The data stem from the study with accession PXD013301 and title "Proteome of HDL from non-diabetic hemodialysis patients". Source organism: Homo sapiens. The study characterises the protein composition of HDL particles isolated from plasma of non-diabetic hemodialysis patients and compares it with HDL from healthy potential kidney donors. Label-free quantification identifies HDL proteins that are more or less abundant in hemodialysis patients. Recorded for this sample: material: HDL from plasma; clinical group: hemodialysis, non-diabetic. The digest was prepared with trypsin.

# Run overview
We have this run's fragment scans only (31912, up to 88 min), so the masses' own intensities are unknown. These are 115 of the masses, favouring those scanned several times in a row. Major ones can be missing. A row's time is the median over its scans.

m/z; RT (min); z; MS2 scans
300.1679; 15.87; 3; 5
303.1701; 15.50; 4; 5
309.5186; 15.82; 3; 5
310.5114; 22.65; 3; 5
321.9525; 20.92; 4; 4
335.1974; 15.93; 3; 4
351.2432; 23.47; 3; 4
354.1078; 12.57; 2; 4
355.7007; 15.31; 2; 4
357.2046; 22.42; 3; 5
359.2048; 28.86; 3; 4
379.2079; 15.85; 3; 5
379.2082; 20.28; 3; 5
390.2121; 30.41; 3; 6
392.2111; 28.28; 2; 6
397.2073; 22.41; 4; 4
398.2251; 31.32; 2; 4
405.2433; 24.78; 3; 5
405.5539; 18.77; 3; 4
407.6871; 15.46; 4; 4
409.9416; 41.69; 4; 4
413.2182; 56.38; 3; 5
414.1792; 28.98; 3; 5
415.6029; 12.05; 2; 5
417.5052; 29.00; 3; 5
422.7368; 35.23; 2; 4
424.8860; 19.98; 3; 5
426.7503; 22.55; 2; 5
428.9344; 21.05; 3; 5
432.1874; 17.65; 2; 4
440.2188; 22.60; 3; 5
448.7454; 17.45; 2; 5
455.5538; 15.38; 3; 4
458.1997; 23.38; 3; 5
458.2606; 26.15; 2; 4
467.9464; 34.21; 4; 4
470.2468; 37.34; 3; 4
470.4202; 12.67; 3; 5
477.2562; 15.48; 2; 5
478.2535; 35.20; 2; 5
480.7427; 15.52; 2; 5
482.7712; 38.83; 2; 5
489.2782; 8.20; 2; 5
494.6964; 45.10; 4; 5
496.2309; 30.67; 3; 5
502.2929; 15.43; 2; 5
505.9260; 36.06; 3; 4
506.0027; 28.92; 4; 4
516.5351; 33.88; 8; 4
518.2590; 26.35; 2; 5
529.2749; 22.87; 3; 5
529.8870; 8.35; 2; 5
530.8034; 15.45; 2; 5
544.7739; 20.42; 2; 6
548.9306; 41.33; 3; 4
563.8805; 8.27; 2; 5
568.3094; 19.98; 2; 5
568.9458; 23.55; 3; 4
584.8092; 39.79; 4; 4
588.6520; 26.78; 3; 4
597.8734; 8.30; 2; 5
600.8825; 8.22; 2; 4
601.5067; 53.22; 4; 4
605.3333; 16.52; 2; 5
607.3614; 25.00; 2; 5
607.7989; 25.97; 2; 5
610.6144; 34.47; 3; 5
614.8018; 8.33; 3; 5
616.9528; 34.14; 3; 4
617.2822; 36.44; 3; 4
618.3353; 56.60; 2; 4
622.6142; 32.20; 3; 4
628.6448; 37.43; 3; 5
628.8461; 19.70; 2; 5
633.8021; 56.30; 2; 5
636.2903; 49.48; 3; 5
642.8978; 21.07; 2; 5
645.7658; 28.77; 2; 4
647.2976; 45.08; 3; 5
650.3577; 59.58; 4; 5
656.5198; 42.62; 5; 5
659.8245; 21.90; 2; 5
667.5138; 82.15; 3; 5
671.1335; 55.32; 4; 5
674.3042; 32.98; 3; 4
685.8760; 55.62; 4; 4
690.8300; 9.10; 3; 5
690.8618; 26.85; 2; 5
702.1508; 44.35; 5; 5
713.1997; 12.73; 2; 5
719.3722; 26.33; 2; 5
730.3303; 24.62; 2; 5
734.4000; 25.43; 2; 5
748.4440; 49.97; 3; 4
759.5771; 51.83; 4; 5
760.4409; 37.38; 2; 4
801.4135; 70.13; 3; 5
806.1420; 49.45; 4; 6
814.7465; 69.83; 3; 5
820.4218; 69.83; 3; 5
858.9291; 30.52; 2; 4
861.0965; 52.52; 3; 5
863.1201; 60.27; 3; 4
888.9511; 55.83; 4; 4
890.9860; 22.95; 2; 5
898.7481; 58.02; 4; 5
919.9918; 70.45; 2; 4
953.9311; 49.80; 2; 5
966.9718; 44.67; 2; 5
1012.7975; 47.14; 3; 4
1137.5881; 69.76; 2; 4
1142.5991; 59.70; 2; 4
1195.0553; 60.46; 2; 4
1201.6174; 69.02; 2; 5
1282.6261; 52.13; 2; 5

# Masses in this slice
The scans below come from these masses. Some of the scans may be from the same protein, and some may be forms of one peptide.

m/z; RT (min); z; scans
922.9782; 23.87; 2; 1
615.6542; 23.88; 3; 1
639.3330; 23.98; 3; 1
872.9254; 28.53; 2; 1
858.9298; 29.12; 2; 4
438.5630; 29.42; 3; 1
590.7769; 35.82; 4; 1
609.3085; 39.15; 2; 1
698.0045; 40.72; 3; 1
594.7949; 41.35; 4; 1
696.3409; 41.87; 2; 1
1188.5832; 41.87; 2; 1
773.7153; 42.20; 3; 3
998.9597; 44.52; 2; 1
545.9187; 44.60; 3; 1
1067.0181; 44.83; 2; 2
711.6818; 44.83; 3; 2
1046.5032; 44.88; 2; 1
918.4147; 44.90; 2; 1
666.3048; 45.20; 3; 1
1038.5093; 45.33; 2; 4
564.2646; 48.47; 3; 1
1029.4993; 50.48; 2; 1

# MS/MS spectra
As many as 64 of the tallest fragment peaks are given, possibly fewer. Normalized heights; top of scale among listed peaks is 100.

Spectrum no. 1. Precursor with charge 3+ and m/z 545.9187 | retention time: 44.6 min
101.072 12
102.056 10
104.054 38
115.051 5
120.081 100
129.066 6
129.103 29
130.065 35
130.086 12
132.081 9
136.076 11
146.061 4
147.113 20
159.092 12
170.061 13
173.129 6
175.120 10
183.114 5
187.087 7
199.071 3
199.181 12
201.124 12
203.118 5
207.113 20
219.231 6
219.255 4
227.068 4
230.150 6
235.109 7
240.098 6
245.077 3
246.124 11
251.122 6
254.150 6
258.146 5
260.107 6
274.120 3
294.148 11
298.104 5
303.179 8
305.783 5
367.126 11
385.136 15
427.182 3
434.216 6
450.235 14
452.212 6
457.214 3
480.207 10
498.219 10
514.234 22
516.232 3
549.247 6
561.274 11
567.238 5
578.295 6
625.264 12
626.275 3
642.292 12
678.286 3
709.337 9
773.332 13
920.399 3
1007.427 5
Proposed peptide: EDASLLSFMQGYM[+15.9949]K, probability 0.99
Marked peaks: 120.081 -> imm. F, 104.054 -> imm. M, 129.103 -> y1-H2O, 514.234 -> y4, 147.113 -> y1, 207.113 -> internal SF-CO, 385.136 -> b4-H2O, 450.235 -> y4-CH4SO, 773.332 -> y6, 625.264 -> y5-NH3, 101.072 -> imm. Q, 642.292 -> y5, 130.086 -> y1-NH3, 201.124 -> internal SL, 294.148 -> y2, 136.076 -> imm. Y, 102.056 -> a1, 498.219 -> b5-H2O, 709.337 -> y6-CH4SO, 235.109 -> internal SF, 173.129 -> internal SL-CO, 260.107 -> internal MQ, 230.150 -> y2-CH4SO, 578.295 -> y5-CH4SO, 1007.427 -> y8, 183.114 -> internal SL-H2O, 298.104 -> b3-H2O, 227.068 -> b2-H2O, 516.232 -> b5, 245.077 -> b2, 920.399 -> y7, 457.214 -> y3

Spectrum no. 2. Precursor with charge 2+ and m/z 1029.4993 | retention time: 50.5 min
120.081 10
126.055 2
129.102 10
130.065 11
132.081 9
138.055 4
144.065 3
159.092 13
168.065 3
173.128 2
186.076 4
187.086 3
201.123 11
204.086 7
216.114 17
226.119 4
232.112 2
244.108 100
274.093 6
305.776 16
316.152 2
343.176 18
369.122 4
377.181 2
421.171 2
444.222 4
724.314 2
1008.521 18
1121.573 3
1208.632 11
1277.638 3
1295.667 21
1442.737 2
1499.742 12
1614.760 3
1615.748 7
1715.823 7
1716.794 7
Proposed peptide: GWVTDGFSSLKD[-18.0106]YWSTVK, probability 0.15 or GWVTDGFSSLKDYWST[-18.0106]VK, probability 0.10 or GWVTDGFSSLKDYWS[-18.0106]TVK, probability 0.05
Marked peaks, assuming the first: 244.108 -> b2, 1295.667 -> y11, 1008.521 -> y8, 343.176 -> b3, 216.114 -> a2, 159.092 -> imm. W, 1499.742 -> y13, 201.123 -> internal VT, 1208.632 -> y10, 120.081 -> imm. F, 129.102 -> y1-H2O, 1715.823 -> y15, 226.119 -> internal KD[-18.0106], 444.222 -> b4, 1277.638 -> y11-H2O, 1614.760 -> y14, 316.152 -> internal VTD, 1442.737 -> y12, 421.171 -> internal TDGF, 173.128 -> internal VT-CO

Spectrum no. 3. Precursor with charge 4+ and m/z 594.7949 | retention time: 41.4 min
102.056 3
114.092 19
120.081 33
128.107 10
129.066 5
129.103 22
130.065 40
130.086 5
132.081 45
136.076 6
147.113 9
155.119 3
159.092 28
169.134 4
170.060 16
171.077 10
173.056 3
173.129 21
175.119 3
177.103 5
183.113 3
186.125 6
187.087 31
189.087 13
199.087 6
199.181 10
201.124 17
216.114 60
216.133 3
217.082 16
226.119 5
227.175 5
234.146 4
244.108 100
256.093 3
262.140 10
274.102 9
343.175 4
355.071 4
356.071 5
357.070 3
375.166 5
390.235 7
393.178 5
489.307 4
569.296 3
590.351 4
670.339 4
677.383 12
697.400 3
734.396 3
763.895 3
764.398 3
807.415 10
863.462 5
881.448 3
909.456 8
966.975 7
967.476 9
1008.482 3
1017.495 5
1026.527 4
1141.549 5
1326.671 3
Proposed peptide: GWVTDGFSSLK[+57.0215]DYWSTVKDK, probability 0.85
Marked peaks: 244.108 -> b2, 216.114 -> a2, 120.081 -> imm. F, 159.092 -> imm. W, 129.103 -> y1-H2O, 173.129 -> internal VT-CO, 201.124 -> internal VT, 217.082 -> internal TD, 189.087 -> internal ST, 677.383 -> y6, 807.415 -> y13 2+, 262.140 -> y2, 171.077 -> internal ST-H2O, 147.113 -> y1, 274.102 -> internal TDG, 967.476 -> y16 2+ iso1, 909.456 -> y15 2+, 390.235 -> y3, 966.975 -> y16 2+, 136.076 -> imm. Y, 1141.549 -> y9, 863.462 -> y7, 1017.495 -> y17 2+, 130.086 -> y1-NH3, 375.166 -> internal WST, 489.307 -> y4, 590.351 -> y5, 1026.527 -> y8, 343.175 -> b3, 764.398 -> y12 2+ iso1, 763.895 -> y12 2+, 183.113 -> internal VT-H2O, 1326.671 -> y10, 173.056 -> internal DG, 1008.482 -> y17-H2O 2+, 256.093 -> internal TDG-H2O

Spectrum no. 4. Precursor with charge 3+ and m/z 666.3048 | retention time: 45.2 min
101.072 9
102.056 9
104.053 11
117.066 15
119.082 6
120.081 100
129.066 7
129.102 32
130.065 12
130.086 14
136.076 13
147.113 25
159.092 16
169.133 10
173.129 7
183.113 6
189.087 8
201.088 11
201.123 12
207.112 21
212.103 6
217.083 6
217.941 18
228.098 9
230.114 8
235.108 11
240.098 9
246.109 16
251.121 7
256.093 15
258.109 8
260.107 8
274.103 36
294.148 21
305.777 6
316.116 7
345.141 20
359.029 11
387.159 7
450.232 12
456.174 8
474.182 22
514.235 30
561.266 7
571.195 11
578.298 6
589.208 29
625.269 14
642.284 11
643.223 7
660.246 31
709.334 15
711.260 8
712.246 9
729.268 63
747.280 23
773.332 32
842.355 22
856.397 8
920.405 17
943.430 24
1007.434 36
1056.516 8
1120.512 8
Proposed peptide: ASEAEDASLLSFMQGYM[+15.9949]K picked at isotope +3, probability 0.85
Marked peaks: 120.081 -> imm. F, 1007.434 -> y8, 274.103 -> internal DAS, 129.102 -> y1-H2O, 773.332 -> y6, 514.235 -> y4, 147.113 -> y1, 943.430 -> y8-CH4SO, 294.148 -> y2, 920.405 -> y7, 256.093 -> internal DAS-H2O, 709.334 -> y6-CH4SO, 130.086 -> y1-NH3, 625.269 -> y5-NH3, 136.076 -> imm. Y, 450.232 -> y4-CH4SO, 104.053 -> imm. M, 642.284 -> y5, 102.056 -> imm. E, 101.072 -> imm. Q, 1120.512 -> y9, 856.397 -> y7-CH4SO, 1056.516 -> y9-CH4SO, 316.116 -> internal AED, 578.298 -> y5-CH4SO

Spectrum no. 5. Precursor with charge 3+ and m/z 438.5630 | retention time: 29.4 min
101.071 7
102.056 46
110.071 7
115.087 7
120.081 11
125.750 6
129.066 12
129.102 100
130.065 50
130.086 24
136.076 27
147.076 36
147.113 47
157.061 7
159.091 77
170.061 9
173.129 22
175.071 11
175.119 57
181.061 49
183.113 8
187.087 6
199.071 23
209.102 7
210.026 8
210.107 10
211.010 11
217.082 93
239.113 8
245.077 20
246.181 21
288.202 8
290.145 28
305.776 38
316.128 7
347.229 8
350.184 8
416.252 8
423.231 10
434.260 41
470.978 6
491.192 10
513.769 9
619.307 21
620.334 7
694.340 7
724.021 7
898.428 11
Proposed peptide: SSLKDYWSTVK, probability 0.99
Marked peaks: 129.102 -> y1-H2O, 159.091 -> imm. W, 147.113 -> y1, 434.260 -> y4, 147.076 -> a2, 136.076 -> imm. Y, 130.086 -> y1-NH3, 246.181 -> y2, 898.428 -> y7, 175.071 -> b2, 513.769 -> y8 2+, 347.229 -> y3, 416.252 -> b4, 157.061 -> b2-H2O, 620.334 -> y5, 694.340 -> b6

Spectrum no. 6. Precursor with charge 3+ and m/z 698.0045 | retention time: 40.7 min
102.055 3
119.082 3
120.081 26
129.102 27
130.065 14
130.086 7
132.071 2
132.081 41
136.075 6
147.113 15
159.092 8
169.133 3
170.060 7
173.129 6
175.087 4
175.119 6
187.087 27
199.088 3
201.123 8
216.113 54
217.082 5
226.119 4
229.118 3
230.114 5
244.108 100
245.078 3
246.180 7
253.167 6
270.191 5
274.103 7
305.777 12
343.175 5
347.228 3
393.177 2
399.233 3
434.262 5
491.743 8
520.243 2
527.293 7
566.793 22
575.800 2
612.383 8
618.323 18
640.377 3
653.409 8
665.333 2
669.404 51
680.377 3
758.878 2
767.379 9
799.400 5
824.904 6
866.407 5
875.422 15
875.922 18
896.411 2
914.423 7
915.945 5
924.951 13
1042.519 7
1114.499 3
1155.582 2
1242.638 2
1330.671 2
Compared with scan 3, this peptide measures about 284.16 Da lighter. Shared peaks include that scan's b2, b3 and y1. Shifted by that mass, divided by the ion's charge: that scan's y10 to 1042.519 (y8 here), y13 2+ to 665.333 (y11 2+ here), y15 2+ to 767.379 (y13 2+ here), y16 2+ to 824.904 (y14 2+ here), y17 2+ to 875.422 (y15 2+ here).
Proposed peptide: GWVTDGFSSLKDYW[+15.9949]STVK, probability 0.75
Marked peaks: 244.108 -> b2, 216.113 -> a2, 129.102 -> y1-H2O, 120.081 -> imm. F, 618.323 -> y5-H2O, 875.922 -> y15 2+ iso1, 147.113 -> y1, 875.422 -> y15 2+, 924.951 -> y16 2+, 767.379 -> y13 2+, 201.123 -> internal VT, 159.092 -> imm. W, 1042.519 -> y8, 130.086 -> y1-NH3, 914.423 -> y7, 246.180 -> y2, 274.103 -> internal TDG, 136.075 -> imm. Y, 173.129 -> internal VT-CO, 824.904 -> y14 2+, 915.945 -> y16-H2O 2+, 343.175 -> b3, 217.082 -> internal TD, 799.400 -> y6, 866.407 -> y15-H2O 2+, 434.262 -> y4, 347.228 -> y3, 1155.582 -> y9, 665.333 -> y11 2+, 1242.638 -> y10, 758.878 -> y13-NH3 2+, 896.411 -> y7-H2O

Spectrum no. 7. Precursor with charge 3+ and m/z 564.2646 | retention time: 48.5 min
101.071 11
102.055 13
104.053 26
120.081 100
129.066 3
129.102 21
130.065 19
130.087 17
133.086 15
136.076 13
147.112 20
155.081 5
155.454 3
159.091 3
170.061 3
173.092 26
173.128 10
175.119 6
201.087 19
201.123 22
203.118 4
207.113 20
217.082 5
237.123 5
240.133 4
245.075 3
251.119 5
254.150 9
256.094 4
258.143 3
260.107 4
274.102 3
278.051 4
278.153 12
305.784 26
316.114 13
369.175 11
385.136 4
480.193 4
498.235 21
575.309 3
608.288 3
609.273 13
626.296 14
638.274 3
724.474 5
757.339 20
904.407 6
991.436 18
Proposed peptide: AEDASLLSFMQGYMK, probability 0.99
Marked peaks: 120.081 -> imm. F, 173.092 -> a2, 104.053 -> imm. M, 201.123 -> internal SL, 498.235 -> y4, 129.102 -> y1-H2O, 147.112 -> y1, 757.339 -> y6, 201.087 -> b2, 991.436 -> y8, 130.087 -> y1-NH3, 626.296 -> y5, 136.076 -> imm. Y, 316.114 -> b3, 609.273 -> y5-NH3, 102.055 -> imm. E, 278.153 -> y2, 101.071 -> imm. Q, 173.128 -> internal SL-CO, 904.407 -> y7, 217.082 -> internal ED-CO, 480.193 -> internal MQGY, 256.094 -> internal DAS-H2O, 260.107 -> internal MQ, 245.075 -> internal ED, 274.102 -> internal DAS

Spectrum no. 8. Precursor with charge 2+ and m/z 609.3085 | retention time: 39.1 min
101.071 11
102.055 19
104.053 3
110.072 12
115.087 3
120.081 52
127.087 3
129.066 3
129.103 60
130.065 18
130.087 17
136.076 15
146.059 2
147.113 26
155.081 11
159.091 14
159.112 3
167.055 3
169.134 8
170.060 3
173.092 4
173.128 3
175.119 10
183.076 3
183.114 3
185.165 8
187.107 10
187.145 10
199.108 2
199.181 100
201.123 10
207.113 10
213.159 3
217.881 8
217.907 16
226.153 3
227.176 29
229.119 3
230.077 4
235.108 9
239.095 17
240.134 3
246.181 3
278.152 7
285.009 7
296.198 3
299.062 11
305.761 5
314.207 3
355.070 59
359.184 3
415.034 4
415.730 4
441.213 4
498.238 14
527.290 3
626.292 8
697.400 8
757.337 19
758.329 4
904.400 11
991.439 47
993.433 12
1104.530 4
Against scan 7, the neutral mass is about 473.17 Da lighter. The peaks in common include scan 7's y1, y2, y4, y5, y6, y7 and y8.
Proposed peptide: LLSFMQGYMK, probability 0.99
Marked peaks: 199.181 -> a2, 129.103 -> y1-H2O, 120.081 -> imm. F, 991.439 -> y8, 227.176 -> b2, 147.113 -> y1, 757.337 -> y6, 130.087 -> y1-NH3, 136.076 -> imm. Y, 498.238 -> y4, 904.400 -> y7, 101.071 -> imm. Q, 201.123 -> internal LS, 207.113 -> internal SF-CO, 235.108 -> internal SF, 626.292 -> y5, 278.152 -> y2, 1104.530 -> y9, 441.213 -> y3, 183.114 -> internal LS-H2O, 104.053 -> imm. M, 296.198 -> b3-H2O, 173.128 -> internal LS-CO, 314.207 -> b3

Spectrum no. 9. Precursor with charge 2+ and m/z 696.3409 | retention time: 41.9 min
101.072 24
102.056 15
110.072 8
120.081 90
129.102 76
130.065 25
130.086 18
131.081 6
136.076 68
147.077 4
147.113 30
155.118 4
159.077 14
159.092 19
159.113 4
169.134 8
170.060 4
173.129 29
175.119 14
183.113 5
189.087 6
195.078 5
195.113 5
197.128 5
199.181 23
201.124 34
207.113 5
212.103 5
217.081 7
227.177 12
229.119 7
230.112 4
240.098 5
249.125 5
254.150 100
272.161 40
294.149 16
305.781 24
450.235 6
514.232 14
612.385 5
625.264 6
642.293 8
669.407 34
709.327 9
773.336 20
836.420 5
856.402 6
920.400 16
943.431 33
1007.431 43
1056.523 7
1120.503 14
Relative to scan 1, the neutral mass is about 244.07 Da lighter. The peaks in common include scan 1's y1, y2, y4, y5, y6, y7 and y8. Moved by the same mass: scan 1's b5 to 272.161 (b3 here).
Proposed peptide: ASLLSFMQGYM[+15.9949]K, probability 0.99
Marked peaks: 254.150 -> b3-H2O, 120.081 -> imm. F, 129.102 -> y1-H2O, 136.076 -> imm. Y, 1007.431 -> y8, 272.161 -> b3, 201.124 -> internal SL, 943.431 -> y8-CH4SO, 147.113 -> y1, 173.129 -> internal SL-CO, 101.072 -> imm. Q, 199.181 -> internal LL-CO, 773.336 -> y6, 130.086 -> y1-NH3, 920.400 -> y7, 294.149 -> y2, 514.232 -> y4, 159.077 -> b2, 227.177 -> internal LL, 642.293 -> y5, 1056.523 -> y9-CH4SO, 450.235 -> y4-CH4SO, 131.081 -> a2, 625.264 -> y5-NH3, 856.402 -> y7-CH4SO, 183.113 -> internal SL-H2O

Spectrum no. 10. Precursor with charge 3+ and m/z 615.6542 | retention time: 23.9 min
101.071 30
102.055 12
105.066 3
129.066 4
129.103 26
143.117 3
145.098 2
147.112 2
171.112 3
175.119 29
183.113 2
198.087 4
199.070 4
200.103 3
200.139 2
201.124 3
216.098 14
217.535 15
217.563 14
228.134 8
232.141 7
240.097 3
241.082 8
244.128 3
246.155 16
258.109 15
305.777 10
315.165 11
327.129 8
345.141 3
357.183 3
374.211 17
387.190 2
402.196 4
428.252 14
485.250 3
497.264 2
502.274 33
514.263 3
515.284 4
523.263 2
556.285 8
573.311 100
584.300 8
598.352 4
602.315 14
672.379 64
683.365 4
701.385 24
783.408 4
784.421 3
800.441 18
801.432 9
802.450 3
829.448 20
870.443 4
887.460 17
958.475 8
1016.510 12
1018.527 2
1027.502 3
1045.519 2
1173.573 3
Proposed peptide: KDALSSVQESQVAQQAR, probability 0.99
Marked peaks: 573.311 -> y5, 672.379 -> y6, 502.274 -> y4, 101.071 -> imm. Q, 175.119 -> y1, 701.385 -> b7, 829.448 -> b8, 800.441 -> y7, 374.211 -> y3, 887.460 -> y8, 246.155 -> y2, 258.109 -> internal QE, 602.315 -> b6, 216.098 -> internal SQ, 428.252 -> b4, 1016.510 -> y9, 102.055 -> imm. E, 315.165 -> b3, 327.129 -> internal QES-H2O, 958.475 -> b9, 584.300 -> b6-H2O, 556.285 -> y5-NH3, 228.134 -> internal VQ, 515.284 -> b5, 870.443 -> y8-NH3, 783.408 -> y7-NH3, 198.087 -> internal SQ-H2O, 402.196 -> internal SSVQ, 683.365 -> b7-H2O, 1027.502 -> b10-H2O, 1173.573 -> b11, 200.103 -> internal AQ, 485.250 -> y4-NH3, 357.183 -> y3-NH3, 514.263 -> b10-H2O 2+, 345.141 -> internal QES, 240.097 -> internal QE-H2O, 244.128 -> b2, 143.117 -> internal VA-CO, 171.112 -> internal VA, 201.124 -> internal LS, 200.139 -> internal VQ-CO, 183.113 -> internal LS-H2O, 497.264 -> b5-H2O, 1045.519 -> b10, 523.263 -> b10 2+, 387.190 -> internal DALS

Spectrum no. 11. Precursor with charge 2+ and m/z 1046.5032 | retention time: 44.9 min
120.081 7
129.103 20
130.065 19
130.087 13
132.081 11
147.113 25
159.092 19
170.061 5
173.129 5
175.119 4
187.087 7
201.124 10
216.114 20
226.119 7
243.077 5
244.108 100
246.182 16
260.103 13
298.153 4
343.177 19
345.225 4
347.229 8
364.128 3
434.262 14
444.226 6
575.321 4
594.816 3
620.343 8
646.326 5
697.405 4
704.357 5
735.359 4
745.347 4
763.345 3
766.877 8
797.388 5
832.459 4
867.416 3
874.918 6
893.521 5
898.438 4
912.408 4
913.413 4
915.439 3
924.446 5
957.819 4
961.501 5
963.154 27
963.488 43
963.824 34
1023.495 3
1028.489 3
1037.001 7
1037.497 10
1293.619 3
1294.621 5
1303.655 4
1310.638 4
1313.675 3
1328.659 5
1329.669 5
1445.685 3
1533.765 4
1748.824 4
Proposed peptide: unknown

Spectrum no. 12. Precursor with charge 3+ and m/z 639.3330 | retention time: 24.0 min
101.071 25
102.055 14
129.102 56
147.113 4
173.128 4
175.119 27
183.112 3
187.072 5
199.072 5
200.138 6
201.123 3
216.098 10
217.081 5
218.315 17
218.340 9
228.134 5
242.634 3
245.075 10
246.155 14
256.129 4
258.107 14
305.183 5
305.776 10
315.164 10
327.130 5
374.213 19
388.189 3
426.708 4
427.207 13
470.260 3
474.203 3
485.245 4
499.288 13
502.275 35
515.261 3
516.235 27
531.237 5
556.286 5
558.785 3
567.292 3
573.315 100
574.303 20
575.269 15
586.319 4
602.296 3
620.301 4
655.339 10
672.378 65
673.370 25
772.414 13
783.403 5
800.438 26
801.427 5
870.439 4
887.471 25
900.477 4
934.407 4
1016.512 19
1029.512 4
Compared with scan 10, this peptide measures about 71.04 Da heavier. The peaks in common include scan 10's y2, y3, y4, y5, y6, y7, y8 and y9. Shifted by that mass: scan 10's b2 to 315.164 (b3 here), b4 to 499.288 (b5 here), b5 to 586.319 (b6 here), b7 to 772.414 (b8 here), b8 to 900.477 (b9 here).
Proposed peptide: AKDALSSVQESQVAQQAR, probability 0.98
Marked peaks: 573.315 -> y5, 672.378 -> y6, 502.275 -> y4, 175.119 -> y1, 800.438 -> y7, 887.471 -> y8, 101.071 -> imm. Q, 374.213 -> y3, 1016.512 -> y9, 102.055 -> imm. E, 258.107 -> internal QE, 246.155 -> y2, 499.288 -> b5, 772.414 -> b8, 216.098 -> internal SQ, 315.164 -> b3, 655.339 -> b7-H2O, 200.138 -> b2, 199.072 -> internal ES-H2O, 801.427 -> y15 2+, 217.081 -> internal ES, 228.134 -> internal VQ, 187.072 -> internal DA, 556.286 -> y5-NH3, 783.403 -> y7-NH3, 1029.512 -> b10, 485.245 -> y4-NH3, 900.477 -> b9, 586.319 -> b6, 173.128 -> internal LS-CO, 870.439 -> y8-NH3, 201.123 -> internal LS, 515.261 -> b10 2+, 558.785 -> b11 2+, 183.112 -> b2-NH3

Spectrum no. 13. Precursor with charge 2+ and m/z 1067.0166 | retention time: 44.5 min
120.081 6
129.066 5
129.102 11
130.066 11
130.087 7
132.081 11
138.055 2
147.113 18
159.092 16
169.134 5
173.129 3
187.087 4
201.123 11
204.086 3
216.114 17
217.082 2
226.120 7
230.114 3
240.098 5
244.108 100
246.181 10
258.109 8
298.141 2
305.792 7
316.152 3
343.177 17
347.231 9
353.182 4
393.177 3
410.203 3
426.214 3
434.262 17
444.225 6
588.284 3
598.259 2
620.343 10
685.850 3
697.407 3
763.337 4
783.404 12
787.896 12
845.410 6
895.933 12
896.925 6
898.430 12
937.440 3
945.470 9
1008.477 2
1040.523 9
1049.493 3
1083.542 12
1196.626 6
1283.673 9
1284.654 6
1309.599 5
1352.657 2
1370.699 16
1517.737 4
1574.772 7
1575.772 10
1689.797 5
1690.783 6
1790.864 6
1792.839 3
Against scan 3, this peptide measures about 243.13 Da lighter. The peaks in common include that scan's b2, b3 and y1. Shifted by that mass: scan 3's y4 to 246.181 (y2 here), y6 to 434.262 (y4 here), y7 to 620.343 (y5 here), y8 to 783.404 (y6 here), y9 to 898.430 (y7 here).
Proposed peptide: GWVTDGFSSLK[+57.0215]DYWSTVK, probability 0.85
Marked peaks: 244.108 -> b2, 147.113 -> y1, 343.177 -> b3, 434.262 -> y4, 216.114 -> a2, 159.092 -> imm. W, 1370.699 -> y11, 895.933 -> y15 2+, 783.404 -> y6, 898.430 -> y7, 1083.542 -> y8, 787.896 -> y13 2+, 129.102 -> y1-H2O, 201.123 -> internal VT, 246.181 -> y2, 620.343 -> y5, 1575.772 -> y13 iso1, 945.470 -> y16 2+, 1283.673 -> y10, 347.231 -> y3, 1574.772 -> y13, 130.087 -> y1-NH3, 1790.864 -> y15, 444.225 -> b4, 1196.626 -> y9, 845.410 -> y14 2+, 120.081 -> imm. F, 1689.797 -> y14, 763.337 -> b7, 426.214 -> b4-H2O, 173.129 -> internal VT-CO, 685.850 -> y11 2+, 316.152 -> internal VTD, 298.141 -> internal VTD-H2O, 217.082 -> internal TD, 598.259 -> b6-H2O

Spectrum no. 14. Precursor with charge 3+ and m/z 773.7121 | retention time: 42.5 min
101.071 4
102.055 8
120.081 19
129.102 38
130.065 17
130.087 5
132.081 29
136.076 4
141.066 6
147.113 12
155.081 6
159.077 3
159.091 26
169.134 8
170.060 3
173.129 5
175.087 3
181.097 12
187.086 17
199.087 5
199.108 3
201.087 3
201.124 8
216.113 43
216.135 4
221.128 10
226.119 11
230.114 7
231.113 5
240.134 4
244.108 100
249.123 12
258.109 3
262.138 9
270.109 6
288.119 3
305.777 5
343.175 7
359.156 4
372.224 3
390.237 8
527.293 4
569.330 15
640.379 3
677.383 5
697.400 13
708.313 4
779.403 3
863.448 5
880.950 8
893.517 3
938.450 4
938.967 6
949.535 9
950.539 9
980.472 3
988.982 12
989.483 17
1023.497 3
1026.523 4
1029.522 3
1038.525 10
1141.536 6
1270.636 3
Relative to scan 3, the neutral mass is about 57.04 Da lighter. The peaks in common include scan 3's b3, y1, y2, y3, y6, y7, y8 and y9. Moved by the same mass, divided by the ion's charge: that scan's y15 2+ to 880.950, y16 2+ to 938.450, y17 2+ to 988.982.
Proposed peptide: GWVTDGFSSLKDYWSTVKDK, probability 0.99
Marked peaks: 244.108 -> b2, 216.113 -> a2, 129.102 -> y1-H2O, 159.091 -> imm. W, 120.081 -> imm. F, 989.483 -> y17 2+ iso1, 988.982 -> y17 2+, 147.113 -> y1, 1038.525 -> y18 2+, 262.138 -> y2, 390.237 -> y3, 201.124 -> internal VT, 880.950 -> y15 2+, 343.175 -> b3, 1141.536 -> y9, 130.087 -> y1-NH3, 173.129 -> internal VT-CO, 677.383 -> y6, 863.448 -> y7, 1026.523 -> y8, 938.450 -> y16 2+, 136.076 -> imm. Y, 980.472 -> y17-NH3 2+, 1029.522 -> b18 2+, 372.224 -> y3-H2O

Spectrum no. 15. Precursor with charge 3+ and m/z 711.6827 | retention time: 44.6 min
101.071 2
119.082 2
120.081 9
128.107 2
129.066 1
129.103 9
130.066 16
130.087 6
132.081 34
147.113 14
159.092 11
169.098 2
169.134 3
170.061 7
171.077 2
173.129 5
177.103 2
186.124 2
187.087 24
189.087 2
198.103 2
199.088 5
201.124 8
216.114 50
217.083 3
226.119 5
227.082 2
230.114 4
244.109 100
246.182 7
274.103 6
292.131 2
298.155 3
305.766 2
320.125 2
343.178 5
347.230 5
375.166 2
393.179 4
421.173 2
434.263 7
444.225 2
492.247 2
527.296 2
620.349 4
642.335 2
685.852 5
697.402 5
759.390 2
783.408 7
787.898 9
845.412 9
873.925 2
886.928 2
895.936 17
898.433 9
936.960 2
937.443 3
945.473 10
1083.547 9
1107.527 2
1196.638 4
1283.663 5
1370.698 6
Same neutral mass as scan 13, in a different charge state and at about the same time. Recurring here: scan 13's y9, y10, y11, y11 2+, y13 2+, y14 2+, y15 2+ and y16 2+.
Proposed peptide: GWVTDGFSSLK[+57.0215]DYWSTVK, probability 0.70
Marked peaks: 244.109 -> b2, 216.114 -> a2, 895.936 -> y15 2+, 147.113 -> y1, 159.092 -> imm. W, 945.473 -> y16 2+, 787.898 -> y13 2+, 120.081 -> imm. F, 129.103 -> y1-H2O, 845.412 -> y14 2+, 1083.547 -> y8, 898.433 -> y7, 201.124 -> internal VT, 246.182 -> y2, 434.263 -> y4, 783.408 -> y6, 130.087 -> y1-NH3, 1370.698 -> y11, 274.103 -> internal TDG, 343.178 -> b3, 685.852 -> y11 2+, 173.129 -> internal VT-CO, 1283.663 -> y10, 347.230 -> y3, 1196.638 -> y9, 217.083 -> internal TD, 886.928 -> y15-H2O 2+, 759.390 -> y12 2+, 320.125 -> internal DGF, 936.960 -> y16-NH3 2+, 642.335 -> y10 2+, 421.173 -> internal TDGF, 171.077 -> internal ST-H2O, 292.131 -> internal GFS, 444.225 -> b4, 375.166 -> internal WST, 189.087 -> internal ST

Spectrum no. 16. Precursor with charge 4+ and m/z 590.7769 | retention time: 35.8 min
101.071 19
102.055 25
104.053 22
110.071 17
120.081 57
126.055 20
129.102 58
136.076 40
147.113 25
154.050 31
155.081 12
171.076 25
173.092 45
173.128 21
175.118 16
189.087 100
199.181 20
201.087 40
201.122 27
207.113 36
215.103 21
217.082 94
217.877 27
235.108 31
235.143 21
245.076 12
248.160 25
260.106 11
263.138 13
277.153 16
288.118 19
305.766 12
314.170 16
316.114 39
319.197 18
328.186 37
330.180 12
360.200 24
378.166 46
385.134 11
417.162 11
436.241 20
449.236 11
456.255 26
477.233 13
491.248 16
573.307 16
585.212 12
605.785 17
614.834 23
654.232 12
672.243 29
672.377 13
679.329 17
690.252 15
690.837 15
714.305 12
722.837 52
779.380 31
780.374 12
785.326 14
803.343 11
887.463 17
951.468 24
Proposed peptide: SEAEDASLLSFMQGYM[+15.9949]KHATK, probability 0.95
Marked peaks: 189.087 -> a2, 217.082 -> b2, 129.102 -> y1-H2O, 120.081 -> imm. F, 722.837 -> y12 2+, 173.092 -> internal AT, 201.087 -> internal EA, 136.076 -> imm. Y, 316.114 -> internal AED, 207.113 -> internal SF-CO, 779.380 -> y13 2+, 235.108 -> internal SF, 672.243 -> b7-H2O, 201.122 -> internal SL, 456.255 -> y4, 147.113 -> y1, 248.160 -> y2, 102.055 -> imm. E, 951.468 -> y8, 104.053 -> imm. M, 173.128 -> internal SL-CO, 101.071 -> imm. Q, 288.118 -> b3, 319.197 -> y3, 110.071 -> imm. H, 605.785 -> y10 2+, 679.329 -> y11 2+, 690.837 -> y12-CH4SO 2+, 690.252 -> b7, 785.326 -> b8-H2O, 585.212 -> b6-H2O, 245.076 -> internal ED, 155.081 -> internal AT-H2O, 260.106 -> internal MQ, 417.162 -> b4, 803.343 -> b8

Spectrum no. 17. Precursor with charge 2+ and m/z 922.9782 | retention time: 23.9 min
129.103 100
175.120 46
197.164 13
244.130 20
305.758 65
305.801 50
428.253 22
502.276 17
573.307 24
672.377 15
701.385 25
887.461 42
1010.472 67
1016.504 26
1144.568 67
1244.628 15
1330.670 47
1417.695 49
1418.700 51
The same neutral mass as scan 10, at another charge and at about the same time. Shared peaks include scan 10's b4, b7, y1, y4, y5, y6, y8 and y9.
Proposed peptide: KDALSSVQESQVAQQAR, probability 0.99
Marked peaks: 1144.568 -> y10, 1418.700 -> y13 iso1, 1417.695 -> y13, 1330.670 -> y12, 175.120 -> y1, 887.461 -> y8, 1016.504 -> y9, 701.385 -> b7, 573.307 -> y5, 428.253 -> b4, 244.130 -> b2, 502.276 -> y4, 672.377 -> y6

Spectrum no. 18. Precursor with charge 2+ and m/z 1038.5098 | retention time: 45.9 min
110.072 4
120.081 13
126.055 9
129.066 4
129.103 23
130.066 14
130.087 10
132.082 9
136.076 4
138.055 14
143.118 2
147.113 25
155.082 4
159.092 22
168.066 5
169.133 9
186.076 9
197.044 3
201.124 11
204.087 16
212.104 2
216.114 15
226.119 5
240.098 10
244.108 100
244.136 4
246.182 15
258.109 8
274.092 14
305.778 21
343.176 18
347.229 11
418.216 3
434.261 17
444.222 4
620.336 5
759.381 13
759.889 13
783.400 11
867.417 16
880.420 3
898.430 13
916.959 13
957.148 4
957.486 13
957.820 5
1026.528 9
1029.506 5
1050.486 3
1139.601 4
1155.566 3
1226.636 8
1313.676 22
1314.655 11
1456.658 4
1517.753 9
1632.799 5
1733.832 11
Compared with scan 13, the neutral mass is about 57.01 Da lighter. Shared peaks include that scan's b4, y1, y2, y3, y4, y5, y6 and y7. Moved by the same mass: that scan's y8 to 1026.528, y9 to 1139.601, y10 to 1226.636, y11 to 1313.676, y13 to 1517.753.
Proposed peptide: GWVTDGFSSLKDYWSTVK, probability 0.99
Marked peaks: 244.108 -> b2, 147.113 -> y1, 129.103 -> y1-H2O, 159.092 -> imm. W, 1313.676 -> y11, 343.176 -> b3, 434.261 -> y4, 867.417 -> y15 2+, 216.114 -> a2, 246.182 -> y2, 759.889 -> y13 2+ iso1, 916.959 -> y16 2+, 898.430 -> y7, 759.381 -> y13 2+, 120.081 -> imm. F, 347.229 -> y3, 783.400 -> y6, 201.124 -> internal VT, 1733.832 -> y15, 130.087 -> y1-NH3, 1026.528 -> y8, 1517.753 -> y13, 1226.636 -> y10, 1632.799 -> y14, 620.336 -> y5, 1029.506 -> parent-H2O 2+, 444.222 -> b4, 1139.601 -> y9, 1456.658 -> b13, 136.076 -> imm. Y, 1050.486 -> b10, 880.420 -> y7-H2O

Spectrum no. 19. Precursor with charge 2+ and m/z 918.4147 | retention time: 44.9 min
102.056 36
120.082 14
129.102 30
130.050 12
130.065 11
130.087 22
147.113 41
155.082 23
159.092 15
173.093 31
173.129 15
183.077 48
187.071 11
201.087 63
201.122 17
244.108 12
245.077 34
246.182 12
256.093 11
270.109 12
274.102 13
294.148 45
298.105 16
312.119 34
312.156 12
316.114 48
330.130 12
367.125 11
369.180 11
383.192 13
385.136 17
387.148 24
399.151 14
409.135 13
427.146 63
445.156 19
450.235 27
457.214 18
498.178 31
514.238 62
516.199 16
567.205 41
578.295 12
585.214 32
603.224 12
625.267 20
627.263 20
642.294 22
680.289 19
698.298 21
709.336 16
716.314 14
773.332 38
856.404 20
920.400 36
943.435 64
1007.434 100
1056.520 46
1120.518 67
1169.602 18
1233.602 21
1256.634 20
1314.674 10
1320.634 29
Relative to scan 1, the neutral mass is about 200.08 Da heavier. Recurring here: that scan's y1, y2, y3, y4, y5, y6, y7 and y8. Shifted by that mass: scan 1's b2 to 445.156 (b4 here), b5 to 716.314 (b7 here).
Proposed peptide: EAEDASLLSFMQGYM[+15.9949]K, probability 0.99
Marked peaks: 1007.434 -> y8, 1120.518 -> y9, 943.435 -> y8-CH4SO, 427.146 -> b4-H2O, 201.087 -> b2, 514.238 -> y4, 316.114 -> internal AED, 183.077 -> b2-H2O, 1056.520 -> y9-CH4SO, 294.148 -> y2, 147.113 -> y1, 773.332 -> y6, 920.400 -> y7, 102.056 -> a1, 312.119 -> b3-H2O, 245.077 -> internal ED, 585.214 -> b6-H2O, 173.093 -> a2, 129.102 -> y1-H2O, 1320.634 -> y11, 450.235 -> y4-CH4SO, 387.148 -> internal AEDA, 642.294 -> y5, 130.087 -> y1-NH3, 698.298 -> b7-H2O, 1233.602 -> y10, 856.404 -> y7-CH4SO, 1256.634 -> y11-CH4SO, 625.267 -> y5-NH3, 445.156 -> b4, 1169.602 -> y10-CH4SO, 457.214 -> y3, 201.122 -> internal SL, 709.336 -> y6-CH4SO, 516.199 -> b5, 298.105 -> internal AED-H2O, 173.129 -> internal SL-CO, 716.314 -> b7, 120.082 -> imm. F, 274.102 -> internal DAS, 603.224 -> b6, 330.130 -> b3, 578.295 -> y5-CH4SO, 256.093 -> internal DAS-H2O, 187.071 -> internal DA

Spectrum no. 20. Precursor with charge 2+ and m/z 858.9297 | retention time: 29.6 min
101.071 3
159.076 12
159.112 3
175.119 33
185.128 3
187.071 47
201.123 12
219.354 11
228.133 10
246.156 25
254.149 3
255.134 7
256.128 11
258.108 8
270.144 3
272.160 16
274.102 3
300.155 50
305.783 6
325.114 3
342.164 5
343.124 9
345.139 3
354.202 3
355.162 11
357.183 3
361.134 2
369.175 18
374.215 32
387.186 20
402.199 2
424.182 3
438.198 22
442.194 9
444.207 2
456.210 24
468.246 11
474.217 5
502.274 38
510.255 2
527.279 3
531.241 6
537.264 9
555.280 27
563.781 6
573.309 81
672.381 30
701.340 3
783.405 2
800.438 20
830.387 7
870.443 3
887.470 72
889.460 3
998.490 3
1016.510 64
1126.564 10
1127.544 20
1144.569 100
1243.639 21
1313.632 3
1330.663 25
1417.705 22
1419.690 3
Compared with scan 10, the neutral mass is about 128.10 Da lighter. Recurring here: scan 10's y2, y3, y4, y5, y6, y7, y8 and y9. Moved by the same mass: scan 10's b3 to 187.071 (b2 here), b4 to 300.155 (b3 here), b5 to 387.186 (b4 here), b6 to 474.217 (b5 here), b8 to 701.340 (b7 here).
Proposed peptide: DALSSVQESQVAQQAR, probability 0.99
Marked peaks: 573.309 -> y5, 887.470 -> y8, 1016.510 -> y9, 300.155 -> b3, 187.071 -> b2, 502.274 -> y4, 175.119 -> y1, 374.215 -> y3, 672.381 -> y6, 555.280 -> b6-H2O, 1330.663 -> y12, 246.156 -> y2, 456.210 -> b5-H2O, 1417.705 -> y13, 1243.639 -> y11, 387.186 -> b4, 800.438 -> y7, 369.175 -> b4-H2O, 272.160 -> a3, 159.076 -> a2, 201.123 -> internal LS, 1126.564 -> y10-H2O, 228.133 -> internal VQ, 258.108 -> internal QE, 830.387 -> b8, 563.781 -> y10-H2O 2+, 474.217 -> b5, 870.443 -> y8-NH3, 345.139 -> internal QES, 701.340 -> b7, 1313.632 -> y12-NH3, 101.071 -> imm. Q, 185.128 -> internal AL, 444.207 -> internal SVQE, 783.405 -> y7-NH3, 402.199 -> internal SSVQ

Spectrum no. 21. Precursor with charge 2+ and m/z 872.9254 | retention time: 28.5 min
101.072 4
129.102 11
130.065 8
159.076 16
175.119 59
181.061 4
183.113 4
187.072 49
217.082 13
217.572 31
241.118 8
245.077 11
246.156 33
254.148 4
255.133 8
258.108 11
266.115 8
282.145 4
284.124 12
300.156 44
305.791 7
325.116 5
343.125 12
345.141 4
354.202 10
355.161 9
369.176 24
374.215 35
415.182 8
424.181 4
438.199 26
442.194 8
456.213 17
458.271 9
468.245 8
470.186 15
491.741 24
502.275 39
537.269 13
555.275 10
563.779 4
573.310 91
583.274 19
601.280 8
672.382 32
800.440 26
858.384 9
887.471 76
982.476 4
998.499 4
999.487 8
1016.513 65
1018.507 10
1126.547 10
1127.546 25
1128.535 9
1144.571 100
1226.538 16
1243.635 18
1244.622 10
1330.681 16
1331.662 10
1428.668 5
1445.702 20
Against scan 20, this peptide measures about 27.99 Da heavier. Shared peaks include scan 20's y4, y5, y6, y7, y8, y9, y11 and y12. Moved by the same mass: that scan's b4 to 415.182, b8 to 858.384, y13 to 1445.702.
Proposed peptide: DALS[+27.9949]SVQESQVAQQAR, probability 0.85
Marked peaks: 1144.571 -> y10, 573.310 -> y5, 887.471 -> y8, 1016.513 -> y9, 175.119 -> y1, 187.072 -> b2, 300.156 -> b3, 502.275 -> y4, 374.215 -> y3, 246.156 -> y2, 672.382 -> y6, 800.440 -> y7, 1127.546 -> y10-NH3, 1445.702 -> y13, 583.274 -> b6-H2O, 1243.635 -> y11, 1330.681 -> y12, 159.076 -> a2, 217.082 -> internal ES, 258.108 -> internal QE, 858.384 -> b8, 999.487 -> y9-NH3, 601.280 -> b6, 415.182 -> b4, 1428.668 -> y13-NH3, 282.145 -> b3-H2O, 563.779 -> y10-H2O 2+, 345.141 -> internal QES, 998.499 -> y9-H2O, 101.072 -> imm. Q

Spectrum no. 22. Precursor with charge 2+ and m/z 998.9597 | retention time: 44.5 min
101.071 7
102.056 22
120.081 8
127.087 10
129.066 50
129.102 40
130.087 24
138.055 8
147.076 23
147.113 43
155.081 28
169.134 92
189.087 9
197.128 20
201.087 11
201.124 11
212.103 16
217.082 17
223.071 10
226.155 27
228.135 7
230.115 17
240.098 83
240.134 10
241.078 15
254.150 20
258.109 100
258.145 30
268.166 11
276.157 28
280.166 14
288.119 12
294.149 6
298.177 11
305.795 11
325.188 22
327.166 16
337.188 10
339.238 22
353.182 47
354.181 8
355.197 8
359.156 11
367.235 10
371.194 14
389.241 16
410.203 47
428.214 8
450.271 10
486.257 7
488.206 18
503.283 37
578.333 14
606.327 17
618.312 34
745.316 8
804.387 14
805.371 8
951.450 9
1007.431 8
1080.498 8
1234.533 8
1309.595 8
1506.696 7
Proposed peptide: ASEAEDASLLSFMQGYM[+15.9949]K picked at isotope +3, probability 0.25 or ASEAEDASLLSFM[+15.9949]QGYMK picked at isotope +3, probability 0.15
Marked peaks, assuming the first: 147.113 -> y1, 129.102 -> y1-H2O, 130.087 -> y1-NH3, 102.056 -> imm. E, 288.119 -> b3, 359.156 -> b4, 120.081 -> imm. F, 1007.431 -> y8, 1506.696 -> y13, 101.071 -> imm. Q, 294.149 -> y2

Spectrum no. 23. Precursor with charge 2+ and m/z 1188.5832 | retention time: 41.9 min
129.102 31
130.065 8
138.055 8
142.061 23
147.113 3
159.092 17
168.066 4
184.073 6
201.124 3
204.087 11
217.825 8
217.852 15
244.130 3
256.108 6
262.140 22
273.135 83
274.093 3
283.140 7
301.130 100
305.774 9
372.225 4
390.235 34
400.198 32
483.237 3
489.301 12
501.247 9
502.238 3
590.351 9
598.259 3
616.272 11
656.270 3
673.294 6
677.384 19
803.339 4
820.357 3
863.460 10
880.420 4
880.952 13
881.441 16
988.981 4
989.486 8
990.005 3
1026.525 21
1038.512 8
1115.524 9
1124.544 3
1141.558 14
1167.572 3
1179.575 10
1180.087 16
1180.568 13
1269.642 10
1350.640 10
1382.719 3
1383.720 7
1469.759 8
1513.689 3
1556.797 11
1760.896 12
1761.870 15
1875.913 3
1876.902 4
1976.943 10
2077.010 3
Same neutral mass as scan 3, in a different charge state. A modification may sit on another residue here, which would move the fragments between the two sites. Shared peaks include that scan's y2, y3, y4, y5, y6, y7, y8 and y9.
Proposed peptide: [+57.0215]-GWVTDGFSSLKDYWSTVKDK, probability 0.50
Marked peaks: 301.130 -> b2, 273.135 -> a2, 390.235 -> y3, 400.198 -> b3, 129.102 -> y1-H2O, 262.140 -> y2, 1026.525 -> y8, 677.384 -> y6, 159.092 -> imm. W, 1141.558 -> y9, 880.952 -> y15 2+, 489.301 -> y4, 1760.896 -> y15, 616.272 -> b5, 1556.797 -> y13, 1269.642 -> y10, 1976.943 -> y17, 1350.640 -> b12, 863.460 -> y7, 1179.575 -> parent-H2O 2+, 501.247 -> b4, 1115.524 -> b19 2+, 590.351 -> y5, 1038.512 -> y18 2+, 989.486 -> y17 2+ iso1, 1469.759 -> y12, 673.294 -> b6, 988.981 -> y17 2+, 372.225 -> y3-H2O, 1876.902 -> y16 iso1, 1513.689 -> b13, 1382.719 -> y11, 598.259 -> b5-H2O, 244.130 -> y2-H2O, 820.357 -> b7, 483.237 -> b4-H2O, 201.124 -> internal VT, 1875.913 -> y16, 147.113 -> y1

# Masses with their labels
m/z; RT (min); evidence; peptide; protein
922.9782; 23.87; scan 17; KDALSSVQESQVAQQAR; APOC3
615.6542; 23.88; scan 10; KDALSSVQESQVAQQAR; APOC3
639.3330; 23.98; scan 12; AKDALSSVQESQVAQQAR; APOC3
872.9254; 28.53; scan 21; DALS[+27.9949]SVQESQVAQQAR; APOC3
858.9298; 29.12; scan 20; DALSSVQESQVAQQAR; APOC3
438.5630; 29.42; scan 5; SSLKDYWSTVK; APOC3
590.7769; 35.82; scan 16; SEAEDASLLSFMQGYM[+15.9949]KHATK; APOC3
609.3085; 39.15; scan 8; LLSFMQGYMK; APOC3
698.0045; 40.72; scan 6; GWVTDGFSSLKDYW[+15.9949]STVK (uncertain); APOC3, if the peptide is right
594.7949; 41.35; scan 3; GWVTDGFSSLK[+57.0215]DYWSTVKDK; APOC3
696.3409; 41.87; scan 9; ASLLSFMQGYM[+15.9949]K; APOC3
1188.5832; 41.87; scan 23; [+57.0215]-GWVTDGFSSLKDYWSTVKDK (uncertain); APOC3, if the peptide is right
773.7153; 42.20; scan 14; GWVTDGFSSLKDYWSTVKDK; APOC3
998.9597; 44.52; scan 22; ASEAEDASLLSFMQGYM[+15.9949]K picked at isotope +3 (only a guess); APOC3, if the peptide is right
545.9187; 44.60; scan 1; EDASLLSFMQGYM[+15.9949]K; APOC3
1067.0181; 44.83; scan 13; GWVTDGFSSLK[+57.0215]DYWSTVK; APOC3
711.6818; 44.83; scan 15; GWVTDGFSSLK[+57.0215]DYWSTVK (uncertain); APOC3, if the peptide is right
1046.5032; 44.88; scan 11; not assigned; -
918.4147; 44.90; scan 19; EAEDASLLSFMQGYM[+15.9949]K; APOC3
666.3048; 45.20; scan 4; ASEAEDASLLSFMQGYM[+15.9949]K picked at isotope +3; APOC3
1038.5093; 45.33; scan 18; GWVTDGFSSLKDYWSTVK; APOC3
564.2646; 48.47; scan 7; AEDASLLSFMQGYMK; APOC3
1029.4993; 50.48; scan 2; GWVTDGFSSLKD[-18.0106]YWSTVK (only a guess); APOC3, if the peptide is right

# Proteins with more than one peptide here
- Scans 1, 3, 4, 5, 7, 8, 9, 10, 12, 13, 14, 16, 17, 18, 19, 20 and 21: 13 peptides of Apolipoprotein C-III (APOC3, P02656). These scans cover residues 20-41 and 43-80 of its 99 residues. Scans 2, 6, 15, 22 and 23 may belong here too.